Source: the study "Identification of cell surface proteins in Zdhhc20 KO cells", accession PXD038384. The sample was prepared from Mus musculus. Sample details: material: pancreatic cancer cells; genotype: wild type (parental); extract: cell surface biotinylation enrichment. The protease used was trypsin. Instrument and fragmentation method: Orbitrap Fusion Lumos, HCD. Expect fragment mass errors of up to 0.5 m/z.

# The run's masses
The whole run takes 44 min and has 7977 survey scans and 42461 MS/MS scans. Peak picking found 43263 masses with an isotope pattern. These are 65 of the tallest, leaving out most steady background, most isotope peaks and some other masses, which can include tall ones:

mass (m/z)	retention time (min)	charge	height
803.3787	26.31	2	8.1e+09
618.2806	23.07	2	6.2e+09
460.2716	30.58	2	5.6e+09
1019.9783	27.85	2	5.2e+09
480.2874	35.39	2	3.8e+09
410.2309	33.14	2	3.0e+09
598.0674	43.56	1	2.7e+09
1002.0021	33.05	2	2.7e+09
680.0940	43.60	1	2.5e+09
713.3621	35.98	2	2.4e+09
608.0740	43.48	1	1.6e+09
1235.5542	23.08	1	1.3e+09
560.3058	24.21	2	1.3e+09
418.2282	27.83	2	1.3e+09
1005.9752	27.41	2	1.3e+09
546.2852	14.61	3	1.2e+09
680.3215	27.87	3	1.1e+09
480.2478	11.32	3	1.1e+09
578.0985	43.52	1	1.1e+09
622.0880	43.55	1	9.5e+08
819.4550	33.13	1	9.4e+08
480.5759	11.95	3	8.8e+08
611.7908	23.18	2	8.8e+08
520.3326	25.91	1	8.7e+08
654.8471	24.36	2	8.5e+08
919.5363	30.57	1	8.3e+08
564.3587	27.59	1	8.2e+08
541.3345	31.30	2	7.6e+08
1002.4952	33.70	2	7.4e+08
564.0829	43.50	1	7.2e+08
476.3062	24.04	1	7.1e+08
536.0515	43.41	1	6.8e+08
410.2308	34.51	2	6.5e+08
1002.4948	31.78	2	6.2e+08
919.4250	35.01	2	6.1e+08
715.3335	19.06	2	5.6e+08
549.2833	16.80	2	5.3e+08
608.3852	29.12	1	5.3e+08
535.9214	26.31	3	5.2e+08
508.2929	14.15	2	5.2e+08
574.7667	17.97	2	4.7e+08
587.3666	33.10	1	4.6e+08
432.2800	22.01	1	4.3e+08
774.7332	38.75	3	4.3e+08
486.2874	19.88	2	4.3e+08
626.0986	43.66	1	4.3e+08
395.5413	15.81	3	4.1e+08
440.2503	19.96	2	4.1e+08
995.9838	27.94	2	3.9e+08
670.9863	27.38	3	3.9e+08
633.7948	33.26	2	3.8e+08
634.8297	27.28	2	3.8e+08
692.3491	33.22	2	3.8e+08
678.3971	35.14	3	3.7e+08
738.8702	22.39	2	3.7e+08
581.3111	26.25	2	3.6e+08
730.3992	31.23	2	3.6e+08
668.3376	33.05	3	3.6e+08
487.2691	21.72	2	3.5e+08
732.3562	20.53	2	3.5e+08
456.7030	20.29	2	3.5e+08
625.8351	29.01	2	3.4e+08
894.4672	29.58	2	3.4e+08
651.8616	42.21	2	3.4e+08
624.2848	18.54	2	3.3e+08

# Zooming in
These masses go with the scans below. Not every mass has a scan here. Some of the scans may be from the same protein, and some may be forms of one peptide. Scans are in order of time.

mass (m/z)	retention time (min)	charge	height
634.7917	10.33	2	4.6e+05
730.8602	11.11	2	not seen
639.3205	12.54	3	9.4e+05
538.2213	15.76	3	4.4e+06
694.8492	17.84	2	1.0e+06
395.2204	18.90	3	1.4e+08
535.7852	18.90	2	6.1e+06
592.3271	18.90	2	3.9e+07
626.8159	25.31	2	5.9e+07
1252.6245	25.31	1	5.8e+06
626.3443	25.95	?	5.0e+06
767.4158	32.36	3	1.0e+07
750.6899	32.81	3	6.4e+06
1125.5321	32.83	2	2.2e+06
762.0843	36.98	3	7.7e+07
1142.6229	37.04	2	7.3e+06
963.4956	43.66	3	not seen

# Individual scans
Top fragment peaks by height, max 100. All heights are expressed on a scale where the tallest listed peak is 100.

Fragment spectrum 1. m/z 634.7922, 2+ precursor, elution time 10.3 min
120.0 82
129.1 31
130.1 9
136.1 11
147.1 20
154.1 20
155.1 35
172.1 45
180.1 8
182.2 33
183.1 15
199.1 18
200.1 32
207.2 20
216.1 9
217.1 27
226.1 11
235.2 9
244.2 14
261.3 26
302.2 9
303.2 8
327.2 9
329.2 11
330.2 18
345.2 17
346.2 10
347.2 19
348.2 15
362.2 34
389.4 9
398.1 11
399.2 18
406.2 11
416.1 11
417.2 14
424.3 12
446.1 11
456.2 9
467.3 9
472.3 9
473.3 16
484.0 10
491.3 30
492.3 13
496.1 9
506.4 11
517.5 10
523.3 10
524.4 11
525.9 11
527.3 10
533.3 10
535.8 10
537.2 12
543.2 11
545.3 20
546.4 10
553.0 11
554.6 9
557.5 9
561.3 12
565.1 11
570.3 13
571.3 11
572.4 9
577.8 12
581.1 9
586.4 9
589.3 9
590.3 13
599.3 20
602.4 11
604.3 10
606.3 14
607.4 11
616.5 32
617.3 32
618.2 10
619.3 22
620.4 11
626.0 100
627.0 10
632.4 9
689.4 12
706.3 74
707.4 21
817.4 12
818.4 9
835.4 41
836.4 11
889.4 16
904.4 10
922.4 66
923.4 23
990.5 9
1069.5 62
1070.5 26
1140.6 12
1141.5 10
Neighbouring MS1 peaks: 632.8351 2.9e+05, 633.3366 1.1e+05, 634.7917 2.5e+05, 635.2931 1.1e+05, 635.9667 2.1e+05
Fragment ions:
y1 +K: 147.1
y2 +N: 261.3
y3 +T: 362.2
y4 +E: 491.3
y5 +Q: 619.3
y6 +S: 706.3
y7 +E: 835.4
y8 +S: 922.4
y9 +F: 1069.5
y10 +A: 1140.6
b2 +QA: 200.1
b3 +F: 347.2
y1-H2O: 129.1
y6-NH3: 689.4
y7-H2O: 817.4
y8-H2O: 904.4
b2-H2O: 182.2
b3-H2O: 329.2
b3-NH3: 330.2
b4-H2O: 416.1
b4-NH3: 417.2
b8-H2O: 889.4
b9-H2O: 990.5
a2: 172.1
a4: 406.2
p-H2O^2: 626.0
imm F: 120.0
y4 13C: 492.3
y5 13C: 620.4
y6 13C: 707.4
y7 13C: 836.4
y8 13C: 923.4
y9 13C: 1070.5
y10 13C: 1141.5
Sequences that fit:
- QAFSESQETNK (very strong, 99%)
From: Integrin alpha-2 (Itga2, Q62469)

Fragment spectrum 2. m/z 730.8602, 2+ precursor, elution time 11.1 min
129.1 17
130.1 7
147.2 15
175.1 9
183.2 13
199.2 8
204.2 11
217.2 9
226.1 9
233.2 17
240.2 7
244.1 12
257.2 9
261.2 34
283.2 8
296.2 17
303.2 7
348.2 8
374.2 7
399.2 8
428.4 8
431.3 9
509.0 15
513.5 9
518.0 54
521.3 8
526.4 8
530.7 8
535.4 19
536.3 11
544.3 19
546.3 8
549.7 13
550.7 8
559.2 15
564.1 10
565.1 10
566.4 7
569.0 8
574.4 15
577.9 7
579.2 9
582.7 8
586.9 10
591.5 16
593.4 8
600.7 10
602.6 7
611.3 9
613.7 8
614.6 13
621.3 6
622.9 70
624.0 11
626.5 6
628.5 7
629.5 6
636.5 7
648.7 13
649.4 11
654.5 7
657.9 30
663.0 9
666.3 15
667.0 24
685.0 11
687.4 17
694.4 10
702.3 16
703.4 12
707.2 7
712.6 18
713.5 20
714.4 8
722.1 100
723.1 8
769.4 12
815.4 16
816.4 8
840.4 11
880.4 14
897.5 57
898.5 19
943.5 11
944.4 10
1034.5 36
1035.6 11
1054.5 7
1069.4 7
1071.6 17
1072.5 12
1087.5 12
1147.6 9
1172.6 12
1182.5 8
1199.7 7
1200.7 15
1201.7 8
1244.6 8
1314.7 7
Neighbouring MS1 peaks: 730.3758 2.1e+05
Fragment ions:
y1 +K: 147.2
y2 +N: 261.2
y9^2: 509.0
y11 +MP: 1244.6
y11^2: 622.9
b2 +ES: 217.2
b3 +M: 348.2
b5 +PE: 574.4
b11: 1200.7
y1-H2O: 129.1
y2-NH3: 244.1
b2-H2O: 199.2
b10-H2O: 1054.5
b11-H2O: 1182.5
a5: 546.3
b6 or y6: 687.4
p-H2O^2: 722.1
b11 13C: 1201.7
Sequences that fit:
- ESMPELSVAQQNK (very weak, 35%)
- other (moderate, 65%)
From: PCI domain-containing protein (Cops7b, Q3TDL0), if the peptide is right

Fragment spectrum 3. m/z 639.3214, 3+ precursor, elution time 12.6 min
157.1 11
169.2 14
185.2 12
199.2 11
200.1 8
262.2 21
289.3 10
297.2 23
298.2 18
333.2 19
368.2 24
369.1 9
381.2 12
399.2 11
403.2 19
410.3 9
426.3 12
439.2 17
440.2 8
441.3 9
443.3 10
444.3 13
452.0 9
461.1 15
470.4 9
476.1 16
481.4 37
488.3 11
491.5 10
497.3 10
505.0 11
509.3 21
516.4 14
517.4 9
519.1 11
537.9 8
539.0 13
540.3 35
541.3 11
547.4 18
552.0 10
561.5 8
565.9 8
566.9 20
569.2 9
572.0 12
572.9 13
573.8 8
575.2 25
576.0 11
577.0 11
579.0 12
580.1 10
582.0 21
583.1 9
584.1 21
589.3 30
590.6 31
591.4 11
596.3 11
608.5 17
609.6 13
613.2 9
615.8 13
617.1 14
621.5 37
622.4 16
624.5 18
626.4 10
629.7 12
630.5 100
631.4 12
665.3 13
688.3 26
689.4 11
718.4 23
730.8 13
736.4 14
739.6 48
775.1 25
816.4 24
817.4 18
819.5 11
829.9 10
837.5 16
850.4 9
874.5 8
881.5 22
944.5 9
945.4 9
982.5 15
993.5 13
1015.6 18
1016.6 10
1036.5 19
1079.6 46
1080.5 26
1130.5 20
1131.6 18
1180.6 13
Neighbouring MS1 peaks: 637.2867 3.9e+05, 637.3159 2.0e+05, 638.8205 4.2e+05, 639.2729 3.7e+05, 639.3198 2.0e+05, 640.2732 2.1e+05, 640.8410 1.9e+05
Fragment ions:
y4: 488.3
y5 +T: 589.3
y6 +E: 718.4
y7 +Y: 881.5
y8 +T: 982.5
y9 +P: 1079.6
y9^2: 540.3
y10 +T: 1180.6
y11^2 +A: 626.4
y13^2 +PE: 739.6
y14^2 +A: 775.1
y16^2 +AQ: 874.5
b2 +AP: 169.2
b4 +AQ: 368.2
b5 +A: 439.2
b7 +PE: 665.3
b8 +A: 736.4
b9 +T: 837.5
y9 13C: 1080.5
Sequences that fit:
- APAQAPEATPTYETGQRK (very strong, 99%)
From: Tuberin (Tsc2, Q61037)

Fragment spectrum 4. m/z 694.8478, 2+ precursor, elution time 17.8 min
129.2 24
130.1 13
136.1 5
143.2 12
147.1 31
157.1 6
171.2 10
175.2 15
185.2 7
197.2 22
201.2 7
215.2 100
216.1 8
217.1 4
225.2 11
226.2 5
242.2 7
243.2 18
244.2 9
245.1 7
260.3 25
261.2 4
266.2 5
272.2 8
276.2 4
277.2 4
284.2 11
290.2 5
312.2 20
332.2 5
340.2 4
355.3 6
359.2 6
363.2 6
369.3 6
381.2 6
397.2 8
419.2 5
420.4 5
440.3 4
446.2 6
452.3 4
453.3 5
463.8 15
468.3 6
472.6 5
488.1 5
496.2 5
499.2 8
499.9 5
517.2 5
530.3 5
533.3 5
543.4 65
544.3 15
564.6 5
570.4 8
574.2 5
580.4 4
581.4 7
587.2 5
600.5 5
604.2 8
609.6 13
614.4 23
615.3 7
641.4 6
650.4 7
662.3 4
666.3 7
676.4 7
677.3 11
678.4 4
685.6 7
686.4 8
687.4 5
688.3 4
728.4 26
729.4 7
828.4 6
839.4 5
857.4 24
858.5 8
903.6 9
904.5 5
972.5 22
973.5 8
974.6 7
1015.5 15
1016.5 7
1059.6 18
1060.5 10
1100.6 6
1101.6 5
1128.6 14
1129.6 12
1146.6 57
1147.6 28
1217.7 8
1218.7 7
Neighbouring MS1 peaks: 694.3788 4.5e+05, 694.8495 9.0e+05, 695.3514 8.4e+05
Fragment ions:
y1 +K: 147.1
y2 +I: 260.3
y3 +V: 359.2
y4 +S: 446.2
y5 +P: 543.4
y6 +A: 614.4
y7 +N: 728.4
y8 +E: 857.4
y9 +D: 972.5
y10 +S: 1059.6
y10^2: 530.3
y11 +S: 1146.6
b2 +EI: 243.2
y1-H2O: 129.2
y2-H2O: 242.2
y8-H2O: 839.4
y11-H2O: 1128.6
b2-H2O: 225.2
b3-H2O: 312.2
b8-H2O: 828.4
a2: 215.2
y5 13C: 544.3
y6 13C: 615.3
y7 13C: 729.4
y8 13C: 858.5
y9 13C: 973.5
y10 13C: 1060.5
y11 13C: 1147.6
Sequences that fit:
- EISSDENAPSVIK (very strong, 99%)
From: Integrin alpha-2 (Itga2, Q62469)

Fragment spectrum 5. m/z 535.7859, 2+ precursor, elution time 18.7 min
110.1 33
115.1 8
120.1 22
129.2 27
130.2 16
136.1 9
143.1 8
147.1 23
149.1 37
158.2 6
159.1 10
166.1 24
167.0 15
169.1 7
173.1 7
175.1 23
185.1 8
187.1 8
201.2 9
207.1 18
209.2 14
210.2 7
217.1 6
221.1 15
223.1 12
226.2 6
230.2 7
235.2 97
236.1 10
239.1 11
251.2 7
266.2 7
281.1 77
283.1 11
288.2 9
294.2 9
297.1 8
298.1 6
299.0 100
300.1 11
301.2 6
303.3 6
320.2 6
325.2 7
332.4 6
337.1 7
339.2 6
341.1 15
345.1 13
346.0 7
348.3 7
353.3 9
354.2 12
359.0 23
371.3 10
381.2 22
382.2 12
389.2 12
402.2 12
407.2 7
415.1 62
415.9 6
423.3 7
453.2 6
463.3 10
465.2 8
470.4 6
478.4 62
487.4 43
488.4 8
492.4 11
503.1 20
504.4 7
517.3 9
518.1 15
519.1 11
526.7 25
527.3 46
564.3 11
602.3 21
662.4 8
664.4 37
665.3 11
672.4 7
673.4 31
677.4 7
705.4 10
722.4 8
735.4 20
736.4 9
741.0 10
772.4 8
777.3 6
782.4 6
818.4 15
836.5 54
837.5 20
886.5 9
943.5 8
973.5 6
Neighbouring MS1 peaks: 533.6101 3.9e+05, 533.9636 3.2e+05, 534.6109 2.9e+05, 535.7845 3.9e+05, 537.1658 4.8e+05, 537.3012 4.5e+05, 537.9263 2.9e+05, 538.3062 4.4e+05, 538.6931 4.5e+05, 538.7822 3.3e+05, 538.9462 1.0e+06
Fragment ions:
y1 +K: 147.1
y2 +F: 294.2
y3 +S: 381.2
y6 +PSV: 664.4
y7 +A: 735.4
y8 +T: 836.5
y9 +H: 973.5
y9^2: 487.4
b2 +PH: 235.2
b4 +TA: 407.2
b8: 777.3
y1-H2O: 129.2
y4-NH3: 463.3
y8-H2O: 818.4
b2-H2O: 217.1
b4-H2O: 389.2
b7-H2O: 672.4
a2: 207.1
p-H2O^2: 526.7
imm H: 110.1
imm F: 120.1
y6 13C: 665.3
y7 13C: 736.4
y8 13C: 837.5
Sequences that fit:
- PHTAPSVSFK (very strong, 99%)
From: Integrin alpha-2 (Itga2, Q62469)

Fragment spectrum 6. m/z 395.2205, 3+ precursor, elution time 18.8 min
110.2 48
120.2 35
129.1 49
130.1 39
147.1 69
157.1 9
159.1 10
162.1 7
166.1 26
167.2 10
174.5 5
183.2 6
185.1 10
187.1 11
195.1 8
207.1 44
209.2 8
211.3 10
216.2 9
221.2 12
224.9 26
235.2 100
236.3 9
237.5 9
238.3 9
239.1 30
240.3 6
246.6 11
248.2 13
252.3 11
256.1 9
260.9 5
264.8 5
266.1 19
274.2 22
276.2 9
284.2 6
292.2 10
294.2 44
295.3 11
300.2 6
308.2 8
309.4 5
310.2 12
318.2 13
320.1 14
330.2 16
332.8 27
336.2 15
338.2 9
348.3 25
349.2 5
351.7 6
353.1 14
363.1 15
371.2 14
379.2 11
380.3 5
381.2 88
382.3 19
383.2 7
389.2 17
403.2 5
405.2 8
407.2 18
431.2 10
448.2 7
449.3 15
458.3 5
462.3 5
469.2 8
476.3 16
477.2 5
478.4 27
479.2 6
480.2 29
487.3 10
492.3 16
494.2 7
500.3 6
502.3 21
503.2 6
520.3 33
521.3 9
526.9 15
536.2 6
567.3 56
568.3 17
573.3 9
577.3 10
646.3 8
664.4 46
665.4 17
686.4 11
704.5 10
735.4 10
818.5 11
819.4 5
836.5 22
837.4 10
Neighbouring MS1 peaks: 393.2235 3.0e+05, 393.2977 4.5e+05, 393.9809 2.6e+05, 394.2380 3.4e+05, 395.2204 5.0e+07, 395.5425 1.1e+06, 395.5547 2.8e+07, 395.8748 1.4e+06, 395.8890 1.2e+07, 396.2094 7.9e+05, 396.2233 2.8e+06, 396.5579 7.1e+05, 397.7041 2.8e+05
Against scan 5, this peptide measures about 113.08 Da heavier. The two peak together, so the shorter may have broken off the longer in the ion source. Shared peaks include scan 5's y1, y2, y3, y6, y7, y8 and y9^2. Shifted by that mass: scan 5's b2 to 348.3 (b3 here), b4 to 520.3 (b5 here).
Fragment ions:
y1 +K: 147.1
y2 +F: 294.2
y3 +S: 381.2
y4 +V: 480.2
y5 +S: 567.3
y5^2: 284.2
y6 +P: 664.4
y6^2: 332.8
y7 +A: 735.4
y8 +T: 836.5
y9^2 +H: 487.3
b3 +LPH: 348.3
b4 +T: 449.3
b5 +A: 520.3
b5^2: 260.9
b7 +PS: 704.5
y1-H2O: 129.1
y4-H2O: 462.3
b3-H2O: 330.2
b4-H2O: 431.2
b5-H2O: 502.3
b6-H2O^2: 300.2
b7-H2O: 686.4
a2: 183.2
imm H: 110.2
imm F: 120.2
y3 13C: 382.3
b5-H2O 13C: 503.2
b5 13C: 521.3
y5 13C: 568.3
y6 13C: 665.4
y8 13C: 837.4
Sequences that fit:
- LPHTAPSVSFK (very strong, 99%)
From: Integrin alpha-2 (Itga2, Q62469)

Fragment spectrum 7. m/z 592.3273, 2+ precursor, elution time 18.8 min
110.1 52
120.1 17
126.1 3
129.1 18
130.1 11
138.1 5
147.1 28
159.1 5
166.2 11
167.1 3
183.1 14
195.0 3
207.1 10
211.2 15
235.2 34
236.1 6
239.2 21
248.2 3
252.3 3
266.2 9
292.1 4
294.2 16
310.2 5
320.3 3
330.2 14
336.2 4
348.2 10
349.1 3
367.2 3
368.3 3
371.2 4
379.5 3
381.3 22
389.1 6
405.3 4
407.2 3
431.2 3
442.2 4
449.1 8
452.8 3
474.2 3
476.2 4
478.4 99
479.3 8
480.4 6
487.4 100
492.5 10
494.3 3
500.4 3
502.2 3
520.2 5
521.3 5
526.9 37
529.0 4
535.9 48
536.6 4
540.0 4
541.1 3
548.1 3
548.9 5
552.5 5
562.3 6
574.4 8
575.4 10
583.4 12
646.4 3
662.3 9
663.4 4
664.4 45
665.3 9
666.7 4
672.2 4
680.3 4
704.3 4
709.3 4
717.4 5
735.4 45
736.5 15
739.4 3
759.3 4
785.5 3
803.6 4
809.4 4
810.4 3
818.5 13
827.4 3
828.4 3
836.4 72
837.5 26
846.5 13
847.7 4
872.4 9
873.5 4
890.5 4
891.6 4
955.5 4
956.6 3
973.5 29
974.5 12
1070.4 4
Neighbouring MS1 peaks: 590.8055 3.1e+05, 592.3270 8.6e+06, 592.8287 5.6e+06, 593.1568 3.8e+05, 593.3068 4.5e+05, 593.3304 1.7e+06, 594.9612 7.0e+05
Same neutral mass as scan 6, in a different charge state and at about the same time. The peaks in common include that scan's b7, y1, y2, y3, y6, y7, y8 and y9^2.
Fragment ions:
y1 +K: 147.1
y2 +F: 294.2
y3 +S: 381.3
y6 +PSV: 664.4
y7 +A: 735.4
y8 +T: 836.4
y9 +H: 973.5
y9^2: 487.4
y10^2 +P: 535.9
b2 +LP: 211.2
b3 +H: 348.2
b5 +TA: 520.2
b7 +PS: 704.3
b8 +V: 803.6
b9 +S: 890.5
y1-H2O: 129.1
y6-H2O: 646.4
y7-H2O: 717.4
y8-H2O: 818.5
y9-H2O: 955.5
y9-H2O^2: 478.4
y10-H2O^2: 526.9
b3-H2O: 330.2
b4-H2O: 431.2
b5-H2O: 502.2
b8-H2O: 785.5
b9-H2O: 872.4
a2: 183.1
a3: 320.3
p-H2O^2: 583.4
imm H: 110.1
imm F: 120.1
y6 13C: 665.3
y7 13C: 736.5
y8 13C: 837.5
b9-H2O 13C: 873.5
y9 13C: 974.5
Sequences that fit:
- LPHTAPSVSFK (very strong, 99%)
From: Integrin alpha-2 (Itga2, Q62469)

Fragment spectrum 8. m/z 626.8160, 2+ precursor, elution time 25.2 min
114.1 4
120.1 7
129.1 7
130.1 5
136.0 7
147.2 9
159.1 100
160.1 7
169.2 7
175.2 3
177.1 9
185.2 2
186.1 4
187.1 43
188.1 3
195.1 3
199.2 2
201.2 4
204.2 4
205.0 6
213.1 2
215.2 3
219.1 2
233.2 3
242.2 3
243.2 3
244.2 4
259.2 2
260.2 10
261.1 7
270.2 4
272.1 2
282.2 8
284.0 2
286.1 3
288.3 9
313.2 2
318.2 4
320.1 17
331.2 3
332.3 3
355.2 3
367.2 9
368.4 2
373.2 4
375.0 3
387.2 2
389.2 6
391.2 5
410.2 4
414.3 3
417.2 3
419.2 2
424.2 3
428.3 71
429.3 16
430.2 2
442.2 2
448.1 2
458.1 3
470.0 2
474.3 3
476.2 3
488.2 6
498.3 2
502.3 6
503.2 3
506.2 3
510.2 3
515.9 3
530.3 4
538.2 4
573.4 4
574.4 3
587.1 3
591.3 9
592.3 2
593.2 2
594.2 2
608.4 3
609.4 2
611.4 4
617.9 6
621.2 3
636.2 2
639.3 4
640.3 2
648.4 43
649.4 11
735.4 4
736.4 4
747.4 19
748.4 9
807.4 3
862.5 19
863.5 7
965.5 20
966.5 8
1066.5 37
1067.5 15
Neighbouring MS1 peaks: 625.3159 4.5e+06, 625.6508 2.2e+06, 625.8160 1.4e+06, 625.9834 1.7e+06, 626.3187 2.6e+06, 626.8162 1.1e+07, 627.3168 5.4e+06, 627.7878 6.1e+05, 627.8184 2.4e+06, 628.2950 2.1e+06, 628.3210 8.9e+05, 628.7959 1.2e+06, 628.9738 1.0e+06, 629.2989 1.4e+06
Fragment ions:
y1 +K: 147.2
y3 +AL: 331.2
y4 +P: 428.3
y5 +Y: 591.3
y6 +G: 648.4
y7 +V: 747.4
y8 +D: 862.5
y9 +C: 965.5
y10 +T: 1066.5
b2 +SV: 187.1
b3 +T: 288.3
b4 +C: 391.2
b5 +D: 506.2
y1-H2O: 129.1
y2-H2O: 242.2
y3-H2O: 313.2
b2-H2O: 169.2
b3-H2O: 270.2
b4-H2O: 373.2
b5-H2O: 488.2
b8-H2O: 807.4
a2: 159.1
y2 or a3: 260.2
imm Y: 136.0
y4 13C: 429.3
y5 13C: 592.3
y6 13C: 649.4
y7 13C: 748.4
y8 13C: 863.5
y9 13C: 966.5
y10 13C: 1067.5
Sequences that fit:
- SVTCDVGYPALK (very strong, 99%)
From: Integrin alpha-2 (Itga2, Q62469)

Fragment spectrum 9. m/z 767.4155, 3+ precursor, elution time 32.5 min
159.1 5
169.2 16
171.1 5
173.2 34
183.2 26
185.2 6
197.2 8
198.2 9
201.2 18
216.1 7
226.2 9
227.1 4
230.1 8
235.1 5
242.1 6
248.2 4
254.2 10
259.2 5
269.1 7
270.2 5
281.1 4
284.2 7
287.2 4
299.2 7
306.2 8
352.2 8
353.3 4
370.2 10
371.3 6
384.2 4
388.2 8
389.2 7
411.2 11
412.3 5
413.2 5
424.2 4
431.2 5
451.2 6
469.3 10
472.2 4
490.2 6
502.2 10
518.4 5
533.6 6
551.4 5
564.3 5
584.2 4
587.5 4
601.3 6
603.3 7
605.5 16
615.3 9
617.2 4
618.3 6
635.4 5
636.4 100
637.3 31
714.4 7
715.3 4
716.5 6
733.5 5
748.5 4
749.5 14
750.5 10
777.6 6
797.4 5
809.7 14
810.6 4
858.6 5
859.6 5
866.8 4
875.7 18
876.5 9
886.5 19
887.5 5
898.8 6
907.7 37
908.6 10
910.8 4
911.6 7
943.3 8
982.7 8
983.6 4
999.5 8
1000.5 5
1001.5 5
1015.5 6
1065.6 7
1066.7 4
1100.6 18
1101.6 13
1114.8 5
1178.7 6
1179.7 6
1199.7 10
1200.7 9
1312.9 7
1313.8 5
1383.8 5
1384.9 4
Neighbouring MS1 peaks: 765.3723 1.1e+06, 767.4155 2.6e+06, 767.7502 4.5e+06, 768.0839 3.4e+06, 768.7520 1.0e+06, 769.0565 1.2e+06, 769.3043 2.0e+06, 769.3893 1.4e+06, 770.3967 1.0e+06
Fragment ions:
y2 +TK: 248.2
y3 +Y: 411.2
y5 +PQ: 636.4
y6 +I: 749.5
y7 +H: 886.5
y8 +I: 999.5
y9 +T: 1100.6
y10 +V: 1199.7
y11 +L: 1312.9
y12 +A: 1383.8
y14^2 +SM[Oxidation]: 809.7
y16^2 +PV: 907.7
y16^3: 605.5
y17^2 +A: 943.3
b2 +VT: 201.2
y5-H2O: 618.3
b2-H2O: 183.2
b3-H2O: 254.2
b6-H2O: 469.3
a2: 173.2
y5 13C: 637.3
y7 13C: 887.5
y8 13C: 1000.5
y11 13C: 1313.8
y12 13C: 1384.9
Sequences that fit:
- VTAGSAPVSM[Oxidation]ALVTIHIPQYTK (very strong, 99%)
From: Integrin alpha-2 (Itga2, Q62469)

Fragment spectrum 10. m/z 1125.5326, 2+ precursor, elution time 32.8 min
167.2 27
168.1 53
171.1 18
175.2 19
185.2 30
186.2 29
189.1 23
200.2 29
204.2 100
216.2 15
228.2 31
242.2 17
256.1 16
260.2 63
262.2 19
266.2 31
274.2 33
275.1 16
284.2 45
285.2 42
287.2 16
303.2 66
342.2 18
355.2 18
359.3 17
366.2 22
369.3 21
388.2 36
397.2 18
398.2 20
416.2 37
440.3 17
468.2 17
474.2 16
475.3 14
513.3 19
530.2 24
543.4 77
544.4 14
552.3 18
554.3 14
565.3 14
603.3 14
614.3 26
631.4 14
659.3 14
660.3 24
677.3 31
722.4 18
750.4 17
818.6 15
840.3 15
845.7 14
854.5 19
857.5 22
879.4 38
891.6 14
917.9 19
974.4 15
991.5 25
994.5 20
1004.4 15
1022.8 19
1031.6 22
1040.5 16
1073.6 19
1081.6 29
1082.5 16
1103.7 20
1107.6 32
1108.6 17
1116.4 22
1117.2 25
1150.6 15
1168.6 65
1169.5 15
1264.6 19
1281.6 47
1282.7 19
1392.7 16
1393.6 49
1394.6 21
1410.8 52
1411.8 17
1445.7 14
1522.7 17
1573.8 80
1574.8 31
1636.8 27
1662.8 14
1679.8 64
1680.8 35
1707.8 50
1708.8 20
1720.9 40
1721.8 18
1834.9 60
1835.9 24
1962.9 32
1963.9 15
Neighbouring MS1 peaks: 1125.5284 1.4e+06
Relative to scan 4, the neutral mass is about 861.37 Da heavier. The peaks in common include scan 4's y2, y3, y5, y6 and y8.
Fragment ions:
y2 +IK: 260.2
y3 +V: 359.3
y5 +PS: 543.4
y6 +A: 614.3
y8 +EN: 857.5
y9 +D[Cation:Na]: 994.5
y10 +S: 1081.6
y11 +S: 1168.6
y12 +I: 1281.6
y13 +E: 1410.8
y14 +Y: 1573.8
y15 +F: 1720.9
y16 +N: 1834.9
y17^2 +I: 974.4
y18^2 +N: 1031.6
b2 +ST: 189.1
b3 +N: 303.2
b4 +I: 416.2
b5 +N: 530.2
b6 +F: 677.3
b7 +Y: 840.3
b9 +EI: 1082.5
b12 +SSD[Cation:Na]: 1393.6
b13 +E: 1522.7
b14 +N: 1636.8
b15 +A: 1707.8
y2-H2O: 242.2
y11-H2O: 1150.6
y12-NH3: 1264.6
y13-H2O: 1392.7
b2-H2O: 171.1
b4-H2O: 398.2
b5-NH3: 513.3
b6-H2O: 659.3
b6-NH3: 660.3
p-H2O^2: 1116.4
y5 13C: 544.4
y12 13C: 1282.7
b12 13C: 1394.6
y13 13C: 1411.8
y14 13C: 1574.8
b15 13C: 1708.8
y15 13C: 1721.8
y16 13C: 1835.9
Sequences that fit:
- STNINFYEISSDENAPSVIK with a sodium ion in place of a proton (+21.982 Da) (unlocalised) (strong, 90%)
From: Integrin alpha-2 (Itga2, Q62469)

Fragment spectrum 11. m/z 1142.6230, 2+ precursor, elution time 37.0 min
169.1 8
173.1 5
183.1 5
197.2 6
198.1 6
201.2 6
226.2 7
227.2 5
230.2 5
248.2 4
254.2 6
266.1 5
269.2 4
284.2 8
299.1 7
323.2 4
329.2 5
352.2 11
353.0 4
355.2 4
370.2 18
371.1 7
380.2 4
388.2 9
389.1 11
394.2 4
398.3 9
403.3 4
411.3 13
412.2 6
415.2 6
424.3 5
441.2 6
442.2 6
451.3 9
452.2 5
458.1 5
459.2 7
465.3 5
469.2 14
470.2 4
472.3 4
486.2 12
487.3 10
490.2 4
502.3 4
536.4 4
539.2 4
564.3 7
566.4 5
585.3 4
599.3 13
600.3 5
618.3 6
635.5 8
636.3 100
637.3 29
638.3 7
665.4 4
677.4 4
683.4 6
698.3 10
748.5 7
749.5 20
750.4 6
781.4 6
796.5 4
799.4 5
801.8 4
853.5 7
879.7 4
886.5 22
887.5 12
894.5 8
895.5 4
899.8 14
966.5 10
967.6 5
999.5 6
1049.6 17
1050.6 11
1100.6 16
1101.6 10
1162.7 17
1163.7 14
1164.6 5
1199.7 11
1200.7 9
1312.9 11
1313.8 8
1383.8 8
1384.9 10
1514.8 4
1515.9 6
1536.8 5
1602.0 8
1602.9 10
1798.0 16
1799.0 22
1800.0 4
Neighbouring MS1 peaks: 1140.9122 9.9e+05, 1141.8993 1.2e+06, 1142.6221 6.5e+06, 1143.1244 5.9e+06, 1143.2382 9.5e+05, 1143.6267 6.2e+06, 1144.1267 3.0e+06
Against scan 9, the neutral mass is about 15.99 Da lighter. The peaks in common include that scan's y5, y6, y7, y8, y9, y10, y11 and y12. Moved by the same mass, divided by the ion's charge: that scan's y16^2 to 899.8.
Fragment ions:
y2 +TK: 248.2
y3 +Y: 411.3
y4 +Q: 539.2
y5 +P: 636.3
y6 +I: 749.5
y7 +H: 886.5
y8 +I: 999.5
y9 +T: 1100.6
y10 +V: 1199.7
y11 +L: 1312.9
y12 +A: 1383.8
y13 +M: 1514.8
y14 +S: 1602.0
y16 +PV: 1798.0
y16^2: 899.8
b2 +VT: 201.2
b4 +AG: 329.2
b6 +SA: 487.3
b8 +PV: 683.4
y2-H2O: 230.2
y3-NH3: 394.2
y5-H2O: 618.3
b2-H2O: 183.1
b3-H2O: 254.2
b5-H2O: 398.3
b6-H2O: 469.2
b7-H2O: 566.4
b8-H2O: 665.4
a2: 173.1
a5: 388.2
a6: 459.2
y5 13C: 637.3
y6 13C: 750.4
y7 13C: 887.5
y9 13C: 1101.6
y10 13C: 1200.7
y11 13C: 1313.8
Sequences that fit:
- VTAGSAPVSMALVTIHIPQYTK (very strong, 99%)
From: Integrin alpha-2 (Itga2, Q62469)

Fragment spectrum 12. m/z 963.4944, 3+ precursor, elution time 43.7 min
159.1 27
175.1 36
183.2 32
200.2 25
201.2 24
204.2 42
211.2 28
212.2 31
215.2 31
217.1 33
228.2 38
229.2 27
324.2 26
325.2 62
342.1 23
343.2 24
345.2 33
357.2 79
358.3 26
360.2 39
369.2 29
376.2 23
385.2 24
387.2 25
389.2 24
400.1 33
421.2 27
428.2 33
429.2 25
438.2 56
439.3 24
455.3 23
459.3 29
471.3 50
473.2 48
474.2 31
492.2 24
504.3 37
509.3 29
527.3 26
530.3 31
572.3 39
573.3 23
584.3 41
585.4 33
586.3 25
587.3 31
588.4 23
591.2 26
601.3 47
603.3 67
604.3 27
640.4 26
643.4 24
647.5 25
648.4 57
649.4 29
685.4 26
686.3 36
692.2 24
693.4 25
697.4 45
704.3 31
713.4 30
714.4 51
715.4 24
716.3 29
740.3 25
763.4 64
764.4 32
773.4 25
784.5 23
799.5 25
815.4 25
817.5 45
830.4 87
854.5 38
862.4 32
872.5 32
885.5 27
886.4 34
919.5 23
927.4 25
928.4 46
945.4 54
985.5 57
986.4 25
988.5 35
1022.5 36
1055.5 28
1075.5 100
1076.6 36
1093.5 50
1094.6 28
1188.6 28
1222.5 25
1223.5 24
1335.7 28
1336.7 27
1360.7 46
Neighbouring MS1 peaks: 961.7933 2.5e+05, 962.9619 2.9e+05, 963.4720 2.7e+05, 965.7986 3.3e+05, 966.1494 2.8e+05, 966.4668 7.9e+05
Fragment ions:
y3 +PLK: 357.2
y4 +N: 471.3
y5 +I: 584.3
y6 +E: 713.4
y7 +A: 784.5
y8 +T: 885.5
y9 +C: 988.5
y10 +S: 1075.5
y11 +I: 1188.6
y13 +GD: 1360.7
y14^2 +A: 716.3
b2 +NP: 212.2
b3 +L: 325.2
b4 +L: 438.2
b5 +Y: 601.3
b6 +L: 714.4
b7 +T: 815.4
b8 +G: 872.5
b9 +I: 985.5
b4-NH3: 421.2
b8-H2O: 854.5
y3 13C: 358.3
b6 13C: 715.4
b9 13C: 986.4
y10 13C: 1076.6
Sequences that fit:
- NPLLYLTGIQTDQAGDISCTAEINPLK (very strong, 99%)
From: Integrin alpha-2 (Itga2, Q62469)

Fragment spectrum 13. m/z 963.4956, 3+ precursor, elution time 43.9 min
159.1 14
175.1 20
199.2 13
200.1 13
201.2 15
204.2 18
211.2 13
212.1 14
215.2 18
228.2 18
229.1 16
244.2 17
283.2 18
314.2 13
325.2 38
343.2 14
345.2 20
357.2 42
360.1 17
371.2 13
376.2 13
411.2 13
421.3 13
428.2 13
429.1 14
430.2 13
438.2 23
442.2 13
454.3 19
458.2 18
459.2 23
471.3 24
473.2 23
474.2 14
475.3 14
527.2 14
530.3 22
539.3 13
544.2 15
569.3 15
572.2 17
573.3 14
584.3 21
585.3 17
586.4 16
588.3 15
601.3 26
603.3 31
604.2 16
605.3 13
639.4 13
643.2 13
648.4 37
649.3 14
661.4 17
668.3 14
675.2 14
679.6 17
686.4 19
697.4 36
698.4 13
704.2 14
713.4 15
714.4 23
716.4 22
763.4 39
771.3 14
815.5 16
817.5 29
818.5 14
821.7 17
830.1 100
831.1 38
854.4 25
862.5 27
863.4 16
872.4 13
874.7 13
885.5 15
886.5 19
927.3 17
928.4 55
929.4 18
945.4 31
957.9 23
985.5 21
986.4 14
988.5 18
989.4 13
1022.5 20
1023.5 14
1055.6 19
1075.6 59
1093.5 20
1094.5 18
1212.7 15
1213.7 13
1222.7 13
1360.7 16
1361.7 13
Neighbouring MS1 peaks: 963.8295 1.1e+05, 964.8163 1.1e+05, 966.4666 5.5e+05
The same precursor as scan 12 and at about the same time. Recurring here: scan 12's y3, y4, y6, y8, y9, y10, y13 and y14^2.
Fragment ions:
y3 +PLK: 357.2
y4 +N: 471.3
y6 +EI: 713.4
y8 +TA: 885.5
y9 +C: 988.5
y10 +S: 1075.6
y13 +GDI: 1360.7
y14^2 +A: 716.4
b2 +NP: 212.1
b3 +L: 325.2
b4 +L: 438.2
b5 +Y: 601.3
b6 +L: 714.4
b7 +T: 815.5
b8 +G: 872.4
b9 +I: 985.5
b4-NH3: 421.3
b6-NH3: 697.4
a6: 686.4
y5 or b5-NH3: 584.3
b6-NH3 13C: 698.4
b9 13C: 986.4
y9 13C: 989.4
y13 13C: 1361.7
Sequences that fit:
- NPLLYLTGIQTDQAGDISCTAEINPLK (very strong, 99%)
From: Integrin alpha-2 (Itga2, Q62469)

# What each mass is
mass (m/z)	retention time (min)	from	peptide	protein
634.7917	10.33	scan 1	QAFSESQETNK	Itga2
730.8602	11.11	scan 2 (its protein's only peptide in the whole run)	ESMPELSVAQQNK (only a guess)	Cops7b, if the peptide is right (rests on one peptide)
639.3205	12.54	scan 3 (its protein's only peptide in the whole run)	APAQAPEATPTYETGQRK	Tsc2 (rests on one peptide)
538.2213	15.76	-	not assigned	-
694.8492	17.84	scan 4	EISSDENAPSVIK	Itga2
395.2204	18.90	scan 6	LPHTAPSVSFK	Itga2
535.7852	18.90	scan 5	PHTAPSVSFK	Itga2
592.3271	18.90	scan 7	LPHTAPSVSFK	Itga2
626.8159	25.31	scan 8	SVTCDVGYPALK	Itga2
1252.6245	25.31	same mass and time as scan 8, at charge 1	SVTCDVGYPALK	Itga2
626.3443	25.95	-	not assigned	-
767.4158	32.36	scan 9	VTAGSAPVSM[Oxidation]ALVTIHIPQYTK	Itga2
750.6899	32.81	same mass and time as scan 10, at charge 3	STNINFYEISSDENAPSVIK and a sodium ion in place of a proton (+21.982 Da), position not fixed by the fragments	Itga2
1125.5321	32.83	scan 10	STNINFYEISSDENAPSVIK with a sodium ion in place of a proton (+21.982 Da); the site is not settled	Itga2
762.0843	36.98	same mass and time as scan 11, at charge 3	VTAGSAPVSMALVTIHIPQYTK	Itga2
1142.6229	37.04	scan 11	VTAGSAPVSMALVTIHIPQYTK	Itga2
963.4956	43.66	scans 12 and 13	NPLLYLTGIQTDQAGDISCTAEINPLK	Itga2

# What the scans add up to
- Scans 1, 4, 5, 6, 7, 8, 9, 10, 11, 12 and 13: 8 peptides of Integrin alpha-2 (Itga2, Q62469). These scans cover residues 870-881, 908-918, 940-959, 974-995 and 998-1035 of its 1178 residues.